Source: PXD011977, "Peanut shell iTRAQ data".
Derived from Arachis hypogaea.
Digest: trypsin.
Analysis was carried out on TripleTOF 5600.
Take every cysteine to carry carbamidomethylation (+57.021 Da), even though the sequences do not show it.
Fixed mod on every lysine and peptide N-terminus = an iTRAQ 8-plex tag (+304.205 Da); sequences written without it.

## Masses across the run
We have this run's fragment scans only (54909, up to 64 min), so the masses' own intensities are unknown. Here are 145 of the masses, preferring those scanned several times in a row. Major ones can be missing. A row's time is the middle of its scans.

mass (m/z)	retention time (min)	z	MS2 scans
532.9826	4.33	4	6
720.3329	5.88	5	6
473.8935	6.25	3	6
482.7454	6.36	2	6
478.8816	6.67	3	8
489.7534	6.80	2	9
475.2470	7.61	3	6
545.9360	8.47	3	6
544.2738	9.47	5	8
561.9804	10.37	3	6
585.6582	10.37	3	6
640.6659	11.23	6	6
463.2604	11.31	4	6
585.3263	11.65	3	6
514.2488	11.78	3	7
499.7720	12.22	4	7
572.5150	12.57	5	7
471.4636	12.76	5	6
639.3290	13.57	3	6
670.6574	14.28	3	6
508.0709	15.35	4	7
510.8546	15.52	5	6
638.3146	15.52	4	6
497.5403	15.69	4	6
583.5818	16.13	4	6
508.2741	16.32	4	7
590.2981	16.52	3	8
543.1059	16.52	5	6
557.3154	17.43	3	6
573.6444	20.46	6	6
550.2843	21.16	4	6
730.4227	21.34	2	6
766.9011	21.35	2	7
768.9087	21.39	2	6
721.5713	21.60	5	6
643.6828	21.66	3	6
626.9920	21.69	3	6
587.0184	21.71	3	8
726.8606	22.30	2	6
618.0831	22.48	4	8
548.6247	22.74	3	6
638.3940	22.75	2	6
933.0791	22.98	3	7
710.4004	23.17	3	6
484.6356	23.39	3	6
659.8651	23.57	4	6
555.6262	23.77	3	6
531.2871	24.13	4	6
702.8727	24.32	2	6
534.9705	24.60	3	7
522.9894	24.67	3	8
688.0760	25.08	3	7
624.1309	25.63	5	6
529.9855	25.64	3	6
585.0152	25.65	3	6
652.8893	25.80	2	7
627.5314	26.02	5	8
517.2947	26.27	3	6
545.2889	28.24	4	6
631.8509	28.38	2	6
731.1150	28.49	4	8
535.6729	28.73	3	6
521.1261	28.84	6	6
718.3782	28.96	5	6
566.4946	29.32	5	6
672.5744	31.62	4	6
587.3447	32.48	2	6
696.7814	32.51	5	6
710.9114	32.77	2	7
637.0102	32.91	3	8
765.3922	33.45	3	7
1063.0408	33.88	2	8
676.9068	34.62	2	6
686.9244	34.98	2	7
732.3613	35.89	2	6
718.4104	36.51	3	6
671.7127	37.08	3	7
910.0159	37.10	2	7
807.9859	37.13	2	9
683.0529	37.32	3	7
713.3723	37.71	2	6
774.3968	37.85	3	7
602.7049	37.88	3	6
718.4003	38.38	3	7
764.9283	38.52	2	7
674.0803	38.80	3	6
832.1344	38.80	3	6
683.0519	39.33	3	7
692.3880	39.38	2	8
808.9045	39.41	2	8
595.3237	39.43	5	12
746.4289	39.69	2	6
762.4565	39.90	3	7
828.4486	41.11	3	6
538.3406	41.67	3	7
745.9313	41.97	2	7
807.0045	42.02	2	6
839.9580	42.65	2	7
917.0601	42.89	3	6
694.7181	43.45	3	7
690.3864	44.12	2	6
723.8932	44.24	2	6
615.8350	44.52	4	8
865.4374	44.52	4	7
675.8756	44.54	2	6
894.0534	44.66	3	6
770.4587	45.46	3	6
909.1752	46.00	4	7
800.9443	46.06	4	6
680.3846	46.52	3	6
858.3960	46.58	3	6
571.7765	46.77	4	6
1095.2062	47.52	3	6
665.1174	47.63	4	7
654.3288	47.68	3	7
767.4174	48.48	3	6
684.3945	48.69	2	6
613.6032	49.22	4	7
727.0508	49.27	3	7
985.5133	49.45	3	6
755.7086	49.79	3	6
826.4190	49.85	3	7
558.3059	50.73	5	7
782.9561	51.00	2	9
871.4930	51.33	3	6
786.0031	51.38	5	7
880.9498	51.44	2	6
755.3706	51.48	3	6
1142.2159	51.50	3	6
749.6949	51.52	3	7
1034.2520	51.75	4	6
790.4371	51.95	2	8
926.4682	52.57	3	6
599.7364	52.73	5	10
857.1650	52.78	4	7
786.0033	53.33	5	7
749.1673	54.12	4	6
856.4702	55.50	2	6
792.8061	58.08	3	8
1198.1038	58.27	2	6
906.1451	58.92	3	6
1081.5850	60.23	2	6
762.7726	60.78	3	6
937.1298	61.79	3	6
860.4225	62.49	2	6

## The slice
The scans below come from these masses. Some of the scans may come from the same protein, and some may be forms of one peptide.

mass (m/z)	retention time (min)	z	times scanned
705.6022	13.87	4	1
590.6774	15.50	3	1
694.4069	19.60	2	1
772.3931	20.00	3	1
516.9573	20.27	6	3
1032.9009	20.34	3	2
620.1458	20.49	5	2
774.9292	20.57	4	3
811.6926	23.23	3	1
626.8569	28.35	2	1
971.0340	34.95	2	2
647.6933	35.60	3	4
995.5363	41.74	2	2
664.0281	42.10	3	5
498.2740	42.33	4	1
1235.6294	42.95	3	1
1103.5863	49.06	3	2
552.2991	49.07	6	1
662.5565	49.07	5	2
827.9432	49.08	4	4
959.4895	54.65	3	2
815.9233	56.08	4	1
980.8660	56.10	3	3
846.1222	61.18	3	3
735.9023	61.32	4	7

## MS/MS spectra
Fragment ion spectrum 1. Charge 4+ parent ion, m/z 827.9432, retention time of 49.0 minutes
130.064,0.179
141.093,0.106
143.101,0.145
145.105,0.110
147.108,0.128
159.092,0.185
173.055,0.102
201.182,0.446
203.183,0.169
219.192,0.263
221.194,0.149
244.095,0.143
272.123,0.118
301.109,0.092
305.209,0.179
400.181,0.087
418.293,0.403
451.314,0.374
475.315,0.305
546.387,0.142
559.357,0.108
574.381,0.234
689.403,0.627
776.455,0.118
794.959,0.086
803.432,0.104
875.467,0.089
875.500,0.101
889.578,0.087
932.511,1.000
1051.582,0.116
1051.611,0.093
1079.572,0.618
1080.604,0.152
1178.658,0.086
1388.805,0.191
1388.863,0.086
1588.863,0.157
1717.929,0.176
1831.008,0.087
Top hit: LGVDWGFVGDQLEAEGVDSFKK (confidence 0.99)
Source protein: Uncharacterized protein (Ahy_A04g017076, A0A445D9V9)
Labelled peaks:
451.314,y1
559.357,y4^2
1388.863,y7
794.959,y9^2
1717.929,y10
1831.008,y11
418.293,b1
475.315,b2
574.381,b3
689.403,b4
875.500,b5
932.511,b6
1079.572,b7
1178.658,b8
546.387,a3
1051.582,a7
173.055,GD internal
272.123,GVD internal
301.109,GDQ internal
400.181,VGDQ internal
159.092,imm W
305.209,tag ion

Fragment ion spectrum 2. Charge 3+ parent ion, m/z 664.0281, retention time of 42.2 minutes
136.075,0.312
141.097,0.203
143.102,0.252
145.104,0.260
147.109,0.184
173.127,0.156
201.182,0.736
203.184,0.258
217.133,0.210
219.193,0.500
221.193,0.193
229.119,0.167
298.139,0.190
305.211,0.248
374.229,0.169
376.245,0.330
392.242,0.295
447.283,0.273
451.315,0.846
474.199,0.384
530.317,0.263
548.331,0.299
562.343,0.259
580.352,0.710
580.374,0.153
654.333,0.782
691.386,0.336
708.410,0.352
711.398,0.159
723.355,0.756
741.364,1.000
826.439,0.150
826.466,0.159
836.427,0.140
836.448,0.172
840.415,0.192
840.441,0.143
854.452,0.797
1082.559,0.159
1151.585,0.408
Top hit: SFDSLLDSLQEK (confidence 0.99)
Source protein: Uncharacterized protein (Ahy_A04g017076, A0A445D9V9)
Labelled peaks:
451.315,y1
580.352,y2
708.410,y3
392.242,b1
654.333,b3
741.364,b4
854.452,b5
1082.559,b7
562.343,y2-18
691.386,y3-17
723.355,b4-18
836.448,b5-18
1151.585,b8-18
305.211,tag ion

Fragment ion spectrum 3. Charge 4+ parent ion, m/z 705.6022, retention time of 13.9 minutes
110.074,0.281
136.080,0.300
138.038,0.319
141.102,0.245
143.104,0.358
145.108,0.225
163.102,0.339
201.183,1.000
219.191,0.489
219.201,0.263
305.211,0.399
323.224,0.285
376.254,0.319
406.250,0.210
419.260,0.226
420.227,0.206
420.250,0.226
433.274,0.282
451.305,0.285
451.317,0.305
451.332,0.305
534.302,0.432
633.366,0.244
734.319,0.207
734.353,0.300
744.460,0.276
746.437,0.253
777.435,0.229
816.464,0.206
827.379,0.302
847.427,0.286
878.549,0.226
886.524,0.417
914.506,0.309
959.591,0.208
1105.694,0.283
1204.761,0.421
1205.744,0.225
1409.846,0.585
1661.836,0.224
Top hit: DYEDSEGKEPTILTNESQR (confidence 0.60)
Source protein: Anaphase-promoting complex subunit 4 WD40 domain-containing protein (Ahy_A10g046957, A0A445B118), if the peptide is right
Labelled peaks:
734.353,y6
847.427,y7
827.379,b4
1661.836,b9
305.211,tag ion

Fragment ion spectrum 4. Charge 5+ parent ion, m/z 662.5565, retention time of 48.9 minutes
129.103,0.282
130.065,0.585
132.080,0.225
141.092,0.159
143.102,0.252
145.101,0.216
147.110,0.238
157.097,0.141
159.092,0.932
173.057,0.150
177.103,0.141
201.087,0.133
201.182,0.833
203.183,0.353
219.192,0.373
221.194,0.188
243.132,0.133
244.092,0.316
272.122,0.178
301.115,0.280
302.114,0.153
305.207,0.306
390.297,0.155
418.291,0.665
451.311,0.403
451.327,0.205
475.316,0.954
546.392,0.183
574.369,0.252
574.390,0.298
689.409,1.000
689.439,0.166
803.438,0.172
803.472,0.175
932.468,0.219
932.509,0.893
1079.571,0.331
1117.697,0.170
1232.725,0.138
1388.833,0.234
Same neutral mass as scan 1, in a different charge state and at about the same time. Recurring here: that scan's b1, b2, b3, b4, b6, b7, y1 and y7.
Top hit: LGVDWGFVGDQLEAEGVDSFKK (confidence 0.90)
Source protein: Uncharacterized protein (Ahy_A04g017076, A0A445D9V9)
Labelled peaks:
451.311,y1
1117.697,y4
1232.725,y5
1388.833,y7
418.291,b1
475.316,b2
574.390,b3
689.409,b4
932.509,b6
1079.571,b7
390.297,a1
546.392,a3
129.103,GV-28 internal
157.097,GV internal
243.132,LE internal
244.092,DQ internal
272.122,GVD internal
159.092,imm W
305.207,tag ion

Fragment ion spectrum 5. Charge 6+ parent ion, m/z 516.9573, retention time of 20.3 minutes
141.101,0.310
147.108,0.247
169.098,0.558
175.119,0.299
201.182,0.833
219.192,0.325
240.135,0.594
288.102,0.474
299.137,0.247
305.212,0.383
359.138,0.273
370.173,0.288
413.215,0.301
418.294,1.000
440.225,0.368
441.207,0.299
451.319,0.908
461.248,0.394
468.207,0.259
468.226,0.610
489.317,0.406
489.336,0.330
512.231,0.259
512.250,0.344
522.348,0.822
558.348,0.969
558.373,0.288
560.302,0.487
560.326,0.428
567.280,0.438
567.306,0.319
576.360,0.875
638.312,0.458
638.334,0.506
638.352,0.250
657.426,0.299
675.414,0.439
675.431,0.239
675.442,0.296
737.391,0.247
Top hit: LASVPAGGGGAVAVAAAPSGGAAAPAAAEAK (confidence 0.60)
Source protein: 60S acidic ribosomal protein (Ahy_B05g078484, A0A444Z788), if the peptide is right
Labelled peaks:
451.319,y1
522.348,y2
418.294,b1
489.336,b2
576.360,b3
675.431,b4
558.348,b3-18
657.426,b4-18
240.135,AAP internal
441.207,PSGGAA internal
305.212,tag ion

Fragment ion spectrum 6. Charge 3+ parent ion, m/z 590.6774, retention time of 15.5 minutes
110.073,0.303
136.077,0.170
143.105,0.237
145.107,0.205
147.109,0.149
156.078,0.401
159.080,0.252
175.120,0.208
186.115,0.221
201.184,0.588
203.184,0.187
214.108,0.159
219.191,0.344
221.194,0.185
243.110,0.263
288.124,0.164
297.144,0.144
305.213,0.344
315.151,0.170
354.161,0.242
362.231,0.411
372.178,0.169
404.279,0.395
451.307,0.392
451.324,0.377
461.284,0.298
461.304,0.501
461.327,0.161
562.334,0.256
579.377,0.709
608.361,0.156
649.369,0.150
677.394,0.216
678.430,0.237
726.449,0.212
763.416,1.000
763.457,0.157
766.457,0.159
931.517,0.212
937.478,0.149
Top hit: GVTSNPAIFQK (confidence 0.99)
Source protein: Uncharacterized protein (Ahy_A04g017076, A0A445D9V9)
Labelled peaks:
451.324,y1
579.377,y2
726.449,y3
362.231,b1
461.304,b2
763.416,b5
931.517,b7
305.213,tag ion

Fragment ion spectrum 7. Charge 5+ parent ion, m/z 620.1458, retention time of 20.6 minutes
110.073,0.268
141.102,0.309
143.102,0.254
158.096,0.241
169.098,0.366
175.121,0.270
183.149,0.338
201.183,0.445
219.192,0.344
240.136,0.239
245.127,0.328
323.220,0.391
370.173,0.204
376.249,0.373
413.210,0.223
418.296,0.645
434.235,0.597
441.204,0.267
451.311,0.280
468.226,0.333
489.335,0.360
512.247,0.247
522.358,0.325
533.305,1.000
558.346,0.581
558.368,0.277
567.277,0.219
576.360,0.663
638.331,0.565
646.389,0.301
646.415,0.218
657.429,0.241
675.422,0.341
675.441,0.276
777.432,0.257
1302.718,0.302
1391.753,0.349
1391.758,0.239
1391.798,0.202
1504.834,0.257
Top hit: LASVPAGGGGAVAVAAAPSGGAAAPAAAEAK (confidence 0.60)
Source protein: 60S acidic ribosomal protein (Ahy_B05g078484, A0A444Z788), if the peptide is right
Labelled peaks:
451.311,y1
522.358,y2
418.296,b1
489.335,b2
576.360,b3
675.441,b4
558.346,b3-18
657.429,b4-18
240.136,AAP internal
370.173,PSGGA internal

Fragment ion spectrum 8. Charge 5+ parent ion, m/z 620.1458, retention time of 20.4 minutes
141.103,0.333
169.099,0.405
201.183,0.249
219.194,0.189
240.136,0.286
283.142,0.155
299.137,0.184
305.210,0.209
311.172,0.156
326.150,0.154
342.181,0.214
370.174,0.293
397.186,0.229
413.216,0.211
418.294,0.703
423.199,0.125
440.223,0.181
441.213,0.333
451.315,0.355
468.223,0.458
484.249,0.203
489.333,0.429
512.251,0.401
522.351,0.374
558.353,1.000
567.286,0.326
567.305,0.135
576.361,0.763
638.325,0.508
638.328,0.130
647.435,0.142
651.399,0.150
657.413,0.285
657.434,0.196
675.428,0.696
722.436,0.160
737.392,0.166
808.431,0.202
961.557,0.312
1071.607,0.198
Top hit: LASVPAGGGGAVAVAAAPSGGAAAPAAAEAK (confidence 0.90)
Source protein: 60S acidic ribosomal protein (Ahy_B05g078484, A0A444Z788)
Labelled peaks:
451.315,y1
522.351,y2
651.399,y3
722.436,y4
961.557,y7
418.294,b1
489.333,b2
576.361,b3
675.428,b4
1071.607,b10
558.353,b3-18
657.413,b4-18
647.435,a4
311.172,AAAP internal
305.210,tag ion

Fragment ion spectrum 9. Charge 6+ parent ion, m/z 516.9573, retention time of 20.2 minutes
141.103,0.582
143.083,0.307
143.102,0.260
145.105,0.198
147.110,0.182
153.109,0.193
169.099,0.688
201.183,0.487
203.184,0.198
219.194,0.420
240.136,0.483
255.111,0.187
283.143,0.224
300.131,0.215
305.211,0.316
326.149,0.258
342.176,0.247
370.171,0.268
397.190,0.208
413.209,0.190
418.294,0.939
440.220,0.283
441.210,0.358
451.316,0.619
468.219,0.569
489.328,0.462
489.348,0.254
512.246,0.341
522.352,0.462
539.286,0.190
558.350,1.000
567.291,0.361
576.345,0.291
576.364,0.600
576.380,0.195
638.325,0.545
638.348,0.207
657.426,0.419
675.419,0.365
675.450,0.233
The same neutral mass as scan 8, in a different charge state and at about the same time. The peaks in common include that scan's b1, b2, b3, y1 and y2.
Top hit: LASVPAGGGGAVAVAAAPSGGAAAPAAAEAK (confidence 0.60)
Source protein: 60S acidic ribosomal protein (Ahy_B05g078484, A0A444Z788), if the peptide is right
Labelled peaks:
451.316,y1
522.352,y2
418.294,b1
489.328,b2
576.364,b3
558.350,b3-18
657.426,b4-18
370.171,PSGGA internal
441.210,PSGGAA internal
305.211,tag ion

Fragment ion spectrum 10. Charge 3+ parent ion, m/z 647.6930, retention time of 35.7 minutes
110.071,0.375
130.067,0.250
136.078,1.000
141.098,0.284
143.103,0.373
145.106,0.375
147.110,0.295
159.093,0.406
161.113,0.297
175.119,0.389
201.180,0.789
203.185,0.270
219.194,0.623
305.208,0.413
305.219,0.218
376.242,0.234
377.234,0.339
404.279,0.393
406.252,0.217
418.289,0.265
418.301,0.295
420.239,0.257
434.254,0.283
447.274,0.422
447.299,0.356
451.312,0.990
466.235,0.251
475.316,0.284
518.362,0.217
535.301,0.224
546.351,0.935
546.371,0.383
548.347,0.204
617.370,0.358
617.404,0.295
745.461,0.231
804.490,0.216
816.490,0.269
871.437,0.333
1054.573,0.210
Top hit: AAVAQAALAYQLYQR (confidence 0.99)
Source protein: Uncharacterized protein (Ahy_A04g017076, A0A445D9V9)
Labelled peaks:
175.119,y1
466.235,y3
1054.573,y8
546.351,b3
617.404,b4
745.461,b5
816.490,b6
518.362,a3
136.078,imm Y

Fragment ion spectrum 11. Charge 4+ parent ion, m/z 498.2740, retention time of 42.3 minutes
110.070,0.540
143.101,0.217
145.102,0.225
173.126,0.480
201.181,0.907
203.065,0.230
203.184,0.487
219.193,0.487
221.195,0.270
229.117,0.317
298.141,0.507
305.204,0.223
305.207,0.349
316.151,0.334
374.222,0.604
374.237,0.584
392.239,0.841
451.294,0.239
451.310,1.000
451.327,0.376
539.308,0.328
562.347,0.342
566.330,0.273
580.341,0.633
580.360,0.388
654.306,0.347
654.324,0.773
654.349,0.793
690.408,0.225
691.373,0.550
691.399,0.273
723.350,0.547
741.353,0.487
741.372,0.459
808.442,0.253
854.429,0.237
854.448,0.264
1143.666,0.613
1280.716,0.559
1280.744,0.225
The same neutral mass as scan 2, at another charge and at about the same time. Shared peaks include that scan's b1, b3, b4, b5, y1 and y2.
Top hit: SFDSLLDSLQEK (confidence 0.99)
Source protein: Uncharacterized protein (Ahy_A04g017076, A0A445D9V9)
Labelled peaks:
451.310,y1
580.360,y2
392.239,b1
539.308,b2
654.349,b3
741.372,b4
854.448,b5
562.347,y2-18
690.408,y3-18
691.399,y3-17
723.350,b4-18
305.207,tag ion

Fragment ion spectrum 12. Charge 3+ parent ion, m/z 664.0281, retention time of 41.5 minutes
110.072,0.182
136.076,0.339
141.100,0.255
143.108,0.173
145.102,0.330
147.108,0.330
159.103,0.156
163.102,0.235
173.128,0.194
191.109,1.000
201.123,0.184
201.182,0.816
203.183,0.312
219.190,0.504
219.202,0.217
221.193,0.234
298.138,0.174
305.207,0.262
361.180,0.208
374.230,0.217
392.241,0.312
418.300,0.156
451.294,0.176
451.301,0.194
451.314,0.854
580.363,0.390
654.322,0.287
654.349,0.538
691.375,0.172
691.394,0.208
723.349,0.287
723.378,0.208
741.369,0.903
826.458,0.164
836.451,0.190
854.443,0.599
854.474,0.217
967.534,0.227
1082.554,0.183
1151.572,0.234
Same precursor as scan 2. The peaks in common include that scan's b1, b4, b5, b7, y1 and y2.
Top hit: SFDSLLDSLQEK (confidence 0.99)
Source protein: Uncharacterized protein (Ahy_A04g017076, A0A445D9V9)
Labelled peaks:
451.314,y1
580.363,y2
392.241,b1
654.349,b3
741.369,b4
854.443,b5
967.534,b6
1082.554,b7
691.394,y3-17
723.349,b4-18
836.451,b5-18
1151.572,b8-18
826.458,a5

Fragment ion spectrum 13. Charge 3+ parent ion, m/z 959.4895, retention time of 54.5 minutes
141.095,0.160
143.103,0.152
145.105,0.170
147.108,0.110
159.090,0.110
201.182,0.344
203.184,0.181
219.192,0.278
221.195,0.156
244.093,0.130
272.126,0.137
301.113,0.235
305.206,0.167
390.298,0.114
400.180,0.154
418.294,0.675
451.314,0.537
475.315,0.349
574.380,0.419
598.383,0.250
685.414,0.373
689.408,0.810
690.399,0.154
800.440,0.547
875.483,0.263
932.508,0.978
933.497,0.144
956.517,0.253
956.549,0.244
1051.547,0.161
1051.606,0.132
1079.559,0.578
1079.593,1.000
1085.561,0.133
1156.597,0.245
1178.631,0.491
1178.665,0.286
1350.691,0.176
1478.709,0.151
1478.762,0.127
Relative to scan 1, the neutral mass is about 432.30 Da lighter. Shared peaks include that scan's b2, b3, b4, b5, b6, b7, b8 and y1.
Top hit: LGVDWGFVGDQLEAEGVDSFK (confidence 0.99)
Source protein: Uncharacterized protein (Ahy_A04g017076, A0A445D9V9)
Labelled peaks:
451.314,y1
598.383,y2
685.414,y3
800.440,y4
956.517,y6
1085.561,y7
1156.597,y8
418.294,b1
475.315,b2
574.380,b3
689.408,b4
875.483,b5
932.508,b6
1079.593,b7
1178.665,b8
1350.691,b10
1478.762,b11
390.298,a1
244.093,DQ internal
301.113,GDQ internal
400.180,VGDQ internal
159.090,imm W

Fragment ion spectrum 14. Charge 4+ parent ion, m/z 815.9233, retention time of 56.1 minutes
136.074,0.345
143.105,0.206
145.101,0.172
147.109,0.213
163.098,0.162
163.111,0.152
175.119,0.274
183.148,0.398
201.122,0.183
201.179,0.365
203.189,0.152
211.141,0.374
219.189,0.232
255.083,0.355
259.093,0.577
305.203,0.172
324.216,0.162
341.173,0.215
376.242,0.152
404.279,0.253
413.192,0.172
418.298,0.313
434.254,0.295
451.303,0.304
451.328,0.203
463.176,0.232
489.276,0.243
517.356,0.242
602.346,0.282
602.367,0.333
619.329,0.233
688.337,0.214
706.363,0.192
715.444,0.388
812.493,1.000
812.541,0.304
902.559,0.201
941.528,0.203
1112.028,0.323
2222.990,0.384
Top hit: EGQSPWYDNLCRPVTDLLPLIASGVR (confidence 0.90)
Source protein: Uncharacterized protein (Ahy_A04g017076, A0A445D9V9)
Labelled peaks:
175.119,y1
489.276,y5
602.367,y6
715.444,y7
812.493,y8
434.254,b1
619.329,b3
706.363,b4
1112.028,b16^2
136.074,imm Y

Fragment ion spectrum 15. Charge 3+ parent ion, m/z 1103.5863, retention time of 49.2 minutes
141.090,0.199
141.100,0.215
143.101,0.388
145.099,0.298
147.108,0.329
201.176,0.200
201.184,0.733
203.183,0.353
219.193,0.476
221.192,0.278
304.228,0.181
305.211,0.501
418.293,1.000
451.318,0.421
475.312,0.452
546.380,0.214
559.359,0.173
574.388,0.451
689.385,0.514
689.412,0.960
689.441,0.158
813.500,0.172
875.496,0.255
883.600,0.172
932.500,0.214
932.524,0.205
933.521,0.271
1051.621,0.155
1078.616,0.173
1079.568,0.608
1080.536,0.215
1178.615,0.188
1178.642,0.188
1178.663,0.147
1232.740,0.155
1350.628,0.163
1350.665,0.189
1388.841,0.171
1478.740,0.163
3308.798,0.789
Same neutral mass as scan 1, at another charge and at about the same time. Shared peaks include scan 1's b4, b5, b6, b7, b8, y1, y4^2 and y7.
Top hit: LGVDWGFVGDQLEAEGVDSFKK (confidence 0.99)
Source protein: Uncharacterized protein (Ahy_A04g017076, A0A445D9V9)
Labelled peaks:
451.318,y1
559.359,y4^2
1232.740,y5
1388.841,y7
418.293,b1
475.312,b2
574.388,b3
689.412,b4
875.496,b5
932.524,b6
1079.568,b7
1178.642,b8
1478.740,b11
3308.798,prec
305.211,tag ion

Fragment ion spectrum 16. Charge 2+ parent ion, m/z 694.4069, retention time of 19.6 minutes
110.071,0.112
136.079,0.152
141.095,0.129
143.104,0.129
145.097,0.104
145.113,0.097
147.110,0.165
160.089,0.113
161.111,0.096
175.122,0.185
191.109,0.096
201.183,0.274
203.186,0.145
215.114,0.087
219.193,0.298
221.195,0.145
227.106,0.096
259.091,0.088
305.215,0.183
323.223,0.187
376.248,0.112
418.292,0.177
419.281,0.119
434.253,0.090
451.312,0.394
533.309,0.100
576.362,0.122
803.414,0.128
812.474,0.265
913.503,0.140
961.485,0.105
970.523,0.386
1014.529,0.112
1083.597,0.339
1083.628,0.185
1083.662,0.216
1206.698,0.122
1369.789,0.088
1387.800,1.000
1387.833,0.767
Top hit: IGTPEALNLR (confidence 0.90)
Source protein: Uncharacterized protein (Ahy_A04g017076, A0A445D9V9)
Labelled peaks:
913.503,y8
970.523,y9
418.292,b1
576.362,b3
1083.597,b8-17

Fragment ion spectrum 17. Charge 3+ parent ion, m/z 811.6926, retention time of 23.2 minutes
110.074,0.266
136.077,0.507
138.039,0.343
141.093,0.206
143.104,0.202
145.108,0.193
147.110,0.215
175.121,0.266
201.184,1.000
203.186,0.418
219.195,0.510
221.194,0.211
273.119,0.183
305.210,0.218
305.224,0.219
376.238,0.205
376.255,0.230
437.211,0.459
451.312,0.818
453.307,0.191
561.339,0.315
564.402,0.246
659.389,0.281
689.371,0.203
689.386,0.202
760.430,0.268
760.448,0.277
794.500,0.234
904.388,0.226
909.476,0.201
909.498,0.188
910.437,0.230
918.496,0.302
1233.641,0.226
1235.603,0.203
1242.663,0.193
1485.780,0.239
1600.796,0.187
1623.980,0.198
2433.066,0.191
Top hit: GGTFQNYYMYHGGTN(deam)FDR (confidence 0.55)
Source protein: Beta-galactosidase (Ahy_A08g039298, A0A445BVV8), if the peptide is right
Labelled peaks:
175.121,y1
437.211,y3
904.388,y8
909.476,b6
1235.603,b8
273.119,y2-17
110.074,imm H
136.077,imm Y

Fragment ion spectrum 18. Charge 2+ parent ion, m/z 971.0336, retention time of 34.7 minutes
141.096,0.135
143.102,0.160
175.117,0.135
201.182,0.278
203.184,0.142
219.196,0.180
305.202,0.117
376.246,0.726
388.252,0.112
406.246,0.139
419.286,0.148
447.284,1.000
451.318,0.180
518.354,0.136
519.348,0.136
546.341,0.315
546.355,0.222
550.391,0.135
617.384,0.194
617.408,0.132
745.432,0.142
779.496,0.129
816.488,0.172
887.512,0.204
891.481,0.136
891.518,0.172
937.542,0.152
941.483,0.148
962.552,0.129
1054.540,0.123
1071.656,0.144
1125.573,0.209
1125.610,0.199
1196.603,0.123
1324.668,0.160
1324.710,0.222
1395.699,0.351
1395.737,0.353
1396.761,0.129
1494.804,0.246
The same neutral mass as scan 10, at another charge. Shared peaks include that scan's b3, b6 and y1.
Top hit: AAVAQAALAYQLYQR (confidence 0.99)
Source protein: Uncharacterized protein (Ahy_A04g017076, A0A445D9V9)
Labelled peaks:
175.117,y1
941.483,y7
1125.610,y9
1324.710,y11
1395.737,y12
1494.804,y13
376.246,b1
447.284,b2
546.355,b3
617.384,b4
816.488,b6
887.512,b7
1071.656,b9
419.286,a2
518.354,a3
962.552,prec-17^2

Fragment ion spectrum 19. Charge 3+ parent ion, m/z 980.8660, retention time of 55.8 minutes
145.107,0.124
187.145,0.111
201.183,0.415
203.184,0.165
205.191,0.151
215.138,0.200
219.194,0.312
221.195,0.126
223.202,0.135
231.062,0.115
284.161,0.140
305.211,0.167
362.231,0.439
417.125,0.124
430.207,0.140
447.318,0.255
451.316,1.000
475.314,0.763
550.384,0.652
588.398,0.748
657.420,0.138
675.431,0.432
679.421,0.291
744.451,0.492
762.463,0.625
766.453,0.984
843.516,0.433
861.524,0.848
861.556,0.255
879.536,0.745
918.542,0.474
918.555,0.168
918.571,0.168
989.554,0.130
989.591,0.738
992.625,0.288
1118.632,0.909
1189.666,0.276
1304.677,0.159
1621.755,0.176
Top hit: GILSSVGAEADDDSITLLLSEVK (confidence 0.99)
Source protein: 60S acidic ribosomal protein (Ahy_B05g078484, A0A444Z788)
Labelled peaks:
451.316,y1
550.384,y2
679.421,y3
766.453,y4
879.536,y5
992.625,y6
362.231,b1
475.314,b2
588.398,b3
675.431,b4
762.463,b5
861.524,b6
918.555,b7
989.591,b8
1118.632,b9
1189.666,b10
1304.677,b11
1621.755,b14
657.420,b4-18
744.451,b5-18
843.516,b6-18
447.318,a2
187.145,IT-28 internal
215.138,IT internal
231.062,DD internal
417.125,ADDD internal
305.211,tag ion

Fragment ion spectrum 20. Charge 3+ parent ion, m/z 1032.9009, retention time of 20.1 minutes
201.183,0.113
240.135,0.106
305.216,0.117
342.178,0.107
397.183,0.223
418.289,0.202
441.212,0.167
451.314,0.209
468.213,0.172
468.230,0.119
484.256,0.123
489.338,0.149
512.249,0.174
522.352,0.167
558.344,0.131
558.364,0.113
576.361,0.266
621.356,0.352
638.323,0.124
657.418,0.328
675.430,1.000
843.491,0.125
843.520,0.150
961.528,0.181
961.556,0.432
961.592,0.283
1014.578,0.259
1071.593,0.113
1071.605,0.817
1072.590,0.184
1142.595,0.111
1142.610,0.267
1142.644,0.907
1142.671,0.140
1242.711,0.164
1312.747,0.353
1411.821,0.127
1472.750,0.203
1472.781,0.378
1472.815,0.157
The same neutral mass as scan 8, in a different charge state and at about the same time. The peaks in common include that scan's b1, b2, b3, b4, b10, y1, y2 and y7.
Top hit: LASVPAGGGGAVAVAAAPSGGAAAPAAAEAK (confidence 0.90)
Source protein: 60S acidic ribosomal protein (Ahy_B05g078484, A0A444Z788)
Labelled peaks:
451.314,y1
522.352,y2
961.556,y7
1472.815,y14
418.289,b1
489.338,b2
576.361,b3
675.430,b4
843.520,b6
1014.578,b9
1071.605,b10
1142.644,b11
1312.747,b13
1411.821,b14
558.344,b3-18
657.418,b4-18
240.135,AAP internal
397.183,PAGGGG internal

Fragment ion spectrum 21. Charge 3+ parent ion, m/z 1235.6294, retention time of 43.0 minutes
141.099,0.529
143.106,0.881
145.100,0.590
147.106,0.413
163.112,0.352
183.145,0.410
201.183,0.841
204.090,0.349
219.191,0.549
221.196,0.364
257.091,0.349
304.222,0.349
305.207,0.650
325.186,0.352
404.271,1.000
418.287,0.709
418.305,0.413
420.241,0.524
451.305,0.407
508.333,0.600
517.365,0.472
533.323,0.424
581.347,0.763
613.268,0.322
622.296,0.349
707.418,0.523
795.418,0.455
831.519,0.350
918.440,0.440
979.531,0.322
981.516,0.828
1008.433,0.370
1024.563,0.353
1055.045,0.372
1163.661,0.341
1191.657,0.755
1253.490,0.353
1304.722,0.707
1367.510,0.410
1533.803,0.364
Top hit: LYASQGGPIILSQIENEYGN(deam)IDGPYGAAGK (confidence 0.25) / LYASQGGPIILSQIEN(deam)EYGNIDGPYGAAGK (confidence 0.20) / LYASQGGPIILSQIENEYGNIDGPYGAAGK at M+1 (confidence 0.10)
Source protein: Beta-galactosidase (Ahy_A08g039298, A0A445BVV8), if the peptide is right
Labelled peaks (best match):
508.333,y2
1024.563,y8
981.516,b7
1191.657,b9

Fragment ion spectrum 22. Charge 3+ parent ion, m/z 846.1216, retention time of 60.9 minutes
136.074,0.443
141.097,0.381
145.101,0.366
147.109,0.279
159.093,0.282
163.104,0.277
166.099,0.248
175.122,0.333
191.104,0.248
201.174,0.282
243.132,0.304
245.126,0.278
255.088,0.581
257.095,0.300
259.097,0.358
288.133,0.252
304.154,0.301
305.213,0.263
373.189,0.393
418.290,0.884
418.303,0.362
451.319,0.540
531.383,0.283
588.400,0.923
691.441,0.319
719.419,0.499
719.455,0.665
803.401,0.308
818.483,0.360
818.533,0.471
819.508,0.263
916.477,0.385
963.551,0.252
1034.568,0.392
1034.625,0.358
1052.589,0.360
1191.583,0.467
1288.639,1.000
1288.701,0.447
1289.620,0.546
Top hit: ILGMVFSPVPFQLEQELER (confidence 0.99)
Source protein: Anaphase-promoting complex subunit 4 WD40 domain-containing protein (Ahy_A10g046957, A0A445B118)
Labelled peaks:
175.122,y1
803.401,y6
916.477,y7
1191.583,y9
1288.639,y10
418.303,b1
531.383,b2
588.400,b3
719.455,b4
1034.625,b7-18
373.189,PFQ internal
305.213,tag ion

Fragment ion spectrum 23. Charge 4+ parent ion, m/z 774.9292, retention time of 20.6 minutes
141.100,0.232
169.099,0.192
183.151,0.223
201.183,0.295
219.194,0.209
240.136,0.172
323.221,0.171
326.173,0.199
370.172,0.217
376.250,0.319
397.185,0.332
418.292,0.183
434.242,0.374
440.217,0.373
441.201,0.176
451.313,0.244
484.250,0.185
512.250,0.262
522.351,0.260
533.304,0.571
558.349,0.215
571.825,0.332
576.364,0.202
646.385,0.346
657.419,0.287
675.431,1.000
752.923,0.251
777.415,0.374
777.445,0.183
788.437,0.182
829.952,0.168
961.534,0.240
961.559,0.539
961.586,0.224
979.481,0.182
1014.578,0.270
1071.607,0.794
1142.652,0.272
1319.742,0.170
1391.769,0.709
Same neutral mass as scan 8, in a different charge state and at about the same time. The peaks in common include scan 8's b1, b3, b4, b10, y1, y2 and y7.
Top hit: LASVPAGGGGAVAVAAAPSGGAAAPAAAEAK (confidence 0.90)
Source protein: 60S acidic ribosomal protein (Ahy_B05g078484, A0A444Z788)
Labelled peaks:
451.313,y1
522.351,y2
961.559,y7
418.292,b1
576.364,b3
675.431,b4
1014.578,b9
1071.607,b10
1142.652,b11
558.349,b3-18
657.419,b4-18
370.172,PSGGA internal

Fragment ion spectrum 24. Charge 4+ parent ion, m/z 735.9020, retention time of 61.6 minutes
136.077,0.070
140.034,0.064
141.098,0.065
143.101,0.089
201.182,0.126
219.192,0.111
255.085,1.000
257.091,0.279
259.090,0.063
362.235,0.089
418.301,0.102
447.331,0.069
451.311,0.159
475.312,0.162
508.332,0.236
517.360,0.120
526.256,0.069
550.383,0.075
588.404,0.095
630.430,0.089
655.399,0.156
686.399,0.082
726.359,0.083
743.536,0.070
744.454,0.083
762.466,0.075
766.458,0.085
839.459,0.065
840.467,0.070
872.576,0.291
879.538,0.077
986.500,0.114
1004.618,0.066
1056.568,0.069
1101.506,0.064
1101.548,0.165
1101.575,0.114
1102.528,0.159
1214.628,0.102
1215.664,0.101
Same neutral mass as scan 19, in a different charge state, but 6 min later. The peaks in common include that scan's b1, b2, b3, b5, y1, y2, y4 and y5.
Top hit: GILSSVGAEADDDSITLLLSEVK (confidence 0.90)
Source protein: 60S acidic ribosomal protein (Ahy_B05g078484, A0A444Z788)
Labelled peaks:
451.311,y1
550.383,y2
766.458,y4
879.538,y5
362.235,b1
475.312,b2
588.404,b3
762.466,b5
744.454,b5-18
447.331,a2

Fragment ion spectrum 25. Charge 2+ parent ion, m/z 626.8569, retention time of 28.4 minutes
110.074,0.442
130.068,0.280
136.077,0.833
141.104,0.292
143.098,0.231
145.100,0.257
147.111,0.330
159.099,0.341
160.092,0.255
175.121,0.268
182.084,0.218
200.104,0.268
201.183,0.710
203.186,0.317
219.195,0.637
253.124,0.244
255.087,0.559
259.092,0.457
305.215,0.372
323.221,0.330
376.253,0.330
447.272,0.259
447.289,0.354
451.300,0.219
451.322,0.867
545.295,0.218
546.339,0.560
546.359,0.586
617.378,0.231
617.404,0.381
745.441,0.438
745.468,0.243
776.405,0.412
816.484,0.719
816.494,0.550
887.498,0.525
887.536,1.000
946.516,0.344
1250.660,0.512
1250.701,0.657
Against scan 18, the neutral mass is about 688.35 Da lighter. Shared peaks include that scan's b1, b2, b3 and b6. Shifted by that mass: scan 18's y7 to 253.124 (y2 here).
Top hit: AAVAQAALAY (confidence 0.99)
Source protein: Uncharacterized protein (Ahy_A04g017076, A0A445D9V9)
Labelled peaks:
182.084,y1
253.124,y2
376.253,b1
447.289,b2
546.359,b3
617.404,b4
745.441,b5
816.484,b6
887.536,b7
136.077,imm Y
305.215,tag ion

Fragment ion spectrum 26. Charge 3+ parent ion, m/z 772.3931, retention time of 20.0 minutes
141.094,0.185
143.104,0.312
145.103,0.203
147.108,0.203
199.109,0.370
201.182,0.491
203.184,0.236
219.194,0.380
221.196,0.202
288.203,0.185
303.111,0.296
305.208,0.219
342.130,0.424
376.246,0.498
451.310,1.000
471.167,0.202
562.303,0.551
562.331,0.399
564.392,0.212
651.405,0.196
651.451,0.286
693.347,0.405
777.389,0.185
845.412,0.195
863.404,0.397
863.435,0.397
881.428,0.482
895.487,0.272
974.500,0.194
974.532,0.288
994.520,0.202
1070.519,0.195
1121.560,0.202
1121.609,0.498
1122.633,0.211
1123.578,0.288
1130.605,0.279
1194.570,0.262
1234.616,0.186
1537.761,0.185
Top hit: AGEMTSLEAPEDESIK (confidence 0.99)
Source protein: Zinc finger CCCH domain-containing protein (Ahy_B02g059375, A0A445AGQ0)
Labelled peaks:
451.310,y1
564.392,y2
895.487,y5
1121.609,y7
376.246,b1
562.303,b3
693.347,b4
881.428,b6
994.520,b7
1123.578,b8
1194.570,b9
863.435,b6-18
471.167,PEDE internal
305.208,tag ion

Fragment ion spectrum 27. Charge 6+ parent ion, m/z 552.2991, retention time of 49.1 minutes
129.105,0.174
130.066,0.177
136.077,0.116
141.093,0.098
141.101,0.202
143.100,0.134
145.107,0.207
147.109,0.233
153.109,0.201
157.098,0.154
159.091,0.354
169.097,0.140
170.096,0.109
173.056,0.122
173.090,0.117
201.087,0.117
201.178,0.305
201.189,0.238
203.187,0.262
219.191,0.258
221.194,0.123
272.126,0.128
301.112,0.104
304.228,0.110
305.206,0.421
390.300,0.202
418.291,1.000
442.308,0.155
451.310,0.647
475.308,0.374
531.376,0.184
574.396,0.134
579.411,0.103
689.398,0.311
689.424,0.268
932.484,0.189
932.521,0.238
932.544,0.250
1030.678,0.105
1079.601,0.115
Same neutral mass as scan 4, in a different charge state and at about the same time. Shared peaks include scan 4's b1, b3, b4, b6 and y1.
Top hit: LGVDWGFVGDQLEAEGVDSFKK (confidence 0.90)
Source protein: Uncharacterized protein (Ahy_A04g017076, A0A445D9V9)
Labelled peaks:
451.310,y1
442.308,y2^2
1030.678,y3
418.291,b1
574.396,b3
689.424,b4
932.521,b6
1079.601,b7
390.300,a1
272.126,GVD internal
301.112,GDQ internal
159.091,imm W

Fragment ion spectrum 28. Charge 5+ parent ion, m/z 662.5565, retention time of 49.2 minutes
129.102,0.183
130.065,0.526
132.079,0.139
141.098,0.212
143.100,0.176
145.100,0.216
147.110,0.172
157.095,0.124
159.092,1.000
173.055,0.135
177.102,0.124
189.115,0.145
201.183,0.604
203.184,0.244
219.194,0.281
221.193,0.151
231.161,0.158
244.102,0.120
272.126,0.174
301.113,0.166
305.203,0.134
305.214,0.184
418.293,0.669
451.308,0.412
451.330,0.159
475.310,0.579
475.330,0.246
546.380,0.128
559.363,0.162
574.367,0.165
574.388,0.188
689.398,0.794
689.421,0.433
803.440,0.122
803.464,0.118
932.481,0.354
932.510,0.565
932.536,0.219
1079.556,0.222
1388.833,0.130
The same precursor as scan 4 and at about the same time. Recurring here: that scan's b1, b2, b3, b4, b6 and y7.
Top hit: LGVDWGFVGDQLEAEGVDSFKK (confidence 0.90)
Source protein: Uncharacterized protein (Ahy_A04g017076, A0A445D9V9)
Labelled peaks:
559.363,y4^2
1388.833,y7
418.293,b1
475.310,b2
574.388,b3
689.421,b4
932.510,b6
272.126,GVD internal
301.113,GDQ internal
159.092,imm W
305.214,tag ion

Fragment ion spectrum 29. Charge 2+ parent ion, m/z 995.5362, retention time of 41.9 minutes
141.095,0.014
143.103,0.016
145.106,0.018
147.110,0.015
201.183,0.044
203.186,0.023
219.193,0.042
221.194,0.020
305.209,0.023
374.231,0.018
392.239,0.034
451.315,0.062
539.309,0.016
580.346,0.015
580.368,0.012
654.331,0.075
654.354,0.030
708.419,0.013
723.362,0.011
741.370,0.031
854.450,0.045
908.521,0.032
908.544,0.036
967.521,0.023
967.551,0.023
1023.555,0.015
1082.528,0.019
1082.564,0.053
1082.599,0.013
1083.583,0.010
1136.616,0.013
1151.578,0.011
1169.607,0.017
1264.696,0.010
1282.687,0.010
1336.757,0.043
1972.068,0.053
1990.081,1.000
The same neutral mass as scan 2, in a different charge state and at about the same time. The peaks in common include scan 2's b1, b3, b4, b5, b7, y1 and y3.
Top hit: SFDSLLDSLQEK (confidence 0.99)
Source protein: Uncharacterized protein (Ahy_A04g017076, A0A445D9V9)
Labelled peaks:
451.315,y1
580.368,y2
708.419,y3
908.544,y5
1023.555,y6
1336.757,y9
392.239,b1
539.309,b2
654.331,b3
741.370,b4
854.450,b5
967.551,b6
1082.564,b7
1169.607,b8
1282.687,b9
723.362,b4-18
1151.578,b8-18
1264.696,b9-18
1990.081,prec
305.209,tag ion

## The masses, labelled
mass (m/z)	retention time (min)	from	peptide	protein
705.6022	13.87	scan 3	DYEDSEGKEPTILTNESQR (uncertain)	Anaphase-promoting complex subunit 4 WD40 domain-containing protein (A0A445B118), if the peptide is right
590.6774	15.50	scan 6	GVTSNPAIFQK	Uncharacterized protein (A0A445D9V9)
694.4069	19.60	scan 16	IGTPEALNLR	Uncharacterized protein (A0A445D9V9)
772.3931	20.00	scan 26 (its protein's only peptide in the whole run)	AGEMTSLEAPEDESIK	Zinc finger CCCH domain-containing protein (A0A445AGQ0) (rests on one peptide)
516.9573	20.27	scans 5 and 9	LASVPAGGGGAVAVAAAPSGGAAAPAAAEAK (uncertain)	60S acidic ribosomal protein (A0A444Z788), if the peptide is right
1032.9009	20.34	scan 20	LASVPAGGGGAVAVAAAPSGGAAAPAAAEAK	60S acidic ribosomal protein (A0A444Z788)
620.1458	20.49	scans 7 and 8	LASVPAGGGGAVAVAAAPSGGAAAPAAAEAK	60S acidic ribosomal protein (A0A444Z788)
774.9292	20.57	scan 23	LASVPAGGGGAVAVAAAPSGGAAAPAAAEAK	60S acidic ribosomal protein (A0A444Z788)
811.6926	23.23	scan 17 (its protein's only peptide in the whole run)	GGTFQNYYMYHGGTN(deam)FDR (uncertain)	Beta-galactosidase (A0A445BVV8), if the peptide is right (rests on one peptide)
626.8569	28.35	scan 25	AAVAQAALAY	Uncharacterized protein (A0A445D9V9)
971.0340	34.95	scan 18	AAVAQAALAYQLYQR	Uncharacterized protein (A0A445D9V9)
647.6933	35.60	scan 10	AAVAQAALAYQLYQR	Uncharacterized protein (A0A445D9V9)
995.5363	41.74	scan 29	SFDSLLDSLQEK	Uncharacterized protein (A0A445D9V9)
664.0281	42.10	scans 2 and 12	SFDSLLDSLQEK	Uncharacterized protein (A0A445D9V9)
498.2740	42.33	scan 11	SFDSLLDSLQEK	Uncharacterized protein (A0A445D9V9)
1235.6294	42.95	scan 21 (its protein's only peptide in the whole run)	LYASQGGPIILSQIENEYGN(deam)IDGPYGAAGK (only a guess)	Beta-galactosidase (A0A445BVV8), if the peptide is right (rests on one peptide)
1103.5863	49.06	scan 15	LGVDWGFVGDQLEAEGVDSFKK	Uncharacterized protein (A0A445D9V9)
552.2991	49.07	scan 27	LGVDWGFVGDQLEAEGVDSFKK	Uncharacterized protein (A0A445D9V9)
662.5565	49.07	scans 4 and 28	LGVDWGFVGDQLEAEGVDSFKK	Uncharacterized protein (A0A445D9V9)
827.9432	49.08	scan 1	LGVDWGFVGDQLEAEGVDSFKK	Uncharacterized protein (A0A445D9V9)
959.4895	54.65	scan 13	LGVDWGFVGDQLEAEGVDSFK	Uncharacterized protein (A0A445D9V9)
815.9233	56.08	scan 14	EGQSPWYDNLCRPVTDLLPLIASGVR	Uncharacterized protein (A0A445D9V9)
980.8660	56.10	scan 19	GILSSVGAEADDDSITLLLSEVK	60S acidic ribosomal protein (A0A444Z788)
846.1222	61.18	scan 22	ILGMVFSPVPFQLEQELER	Anaphase-promoting complex subunit 4 WD40 domain-containing protein (A0A445B118)
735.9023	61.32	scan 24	GILSSVGAEADDDSITLLLSEVK	60S acidic ribosomal protein (A0A444Z788)

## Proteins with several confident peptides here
- Scans 1, 2, 4, 6, 10, 11, 12, 13, 14, 15, 16, 18, 25, 27, 28 and 29: 8 peptides of Uncharacterized protein (Ahy_A04g017076, A0A445D9V9). These scans cover residues 83-119, 284-293, 296-310 and 395-428 of its 436 residues.
- Scans 8, 19, 20, 23 and 24: 2 peptides of 60S acidic ribosomal protein (Ahy_B05g078484, A0A444Z788). These scans cover residues 25-47 and 62-92 of its 113 residues. Scans 5, 7 and 9 may belong here too.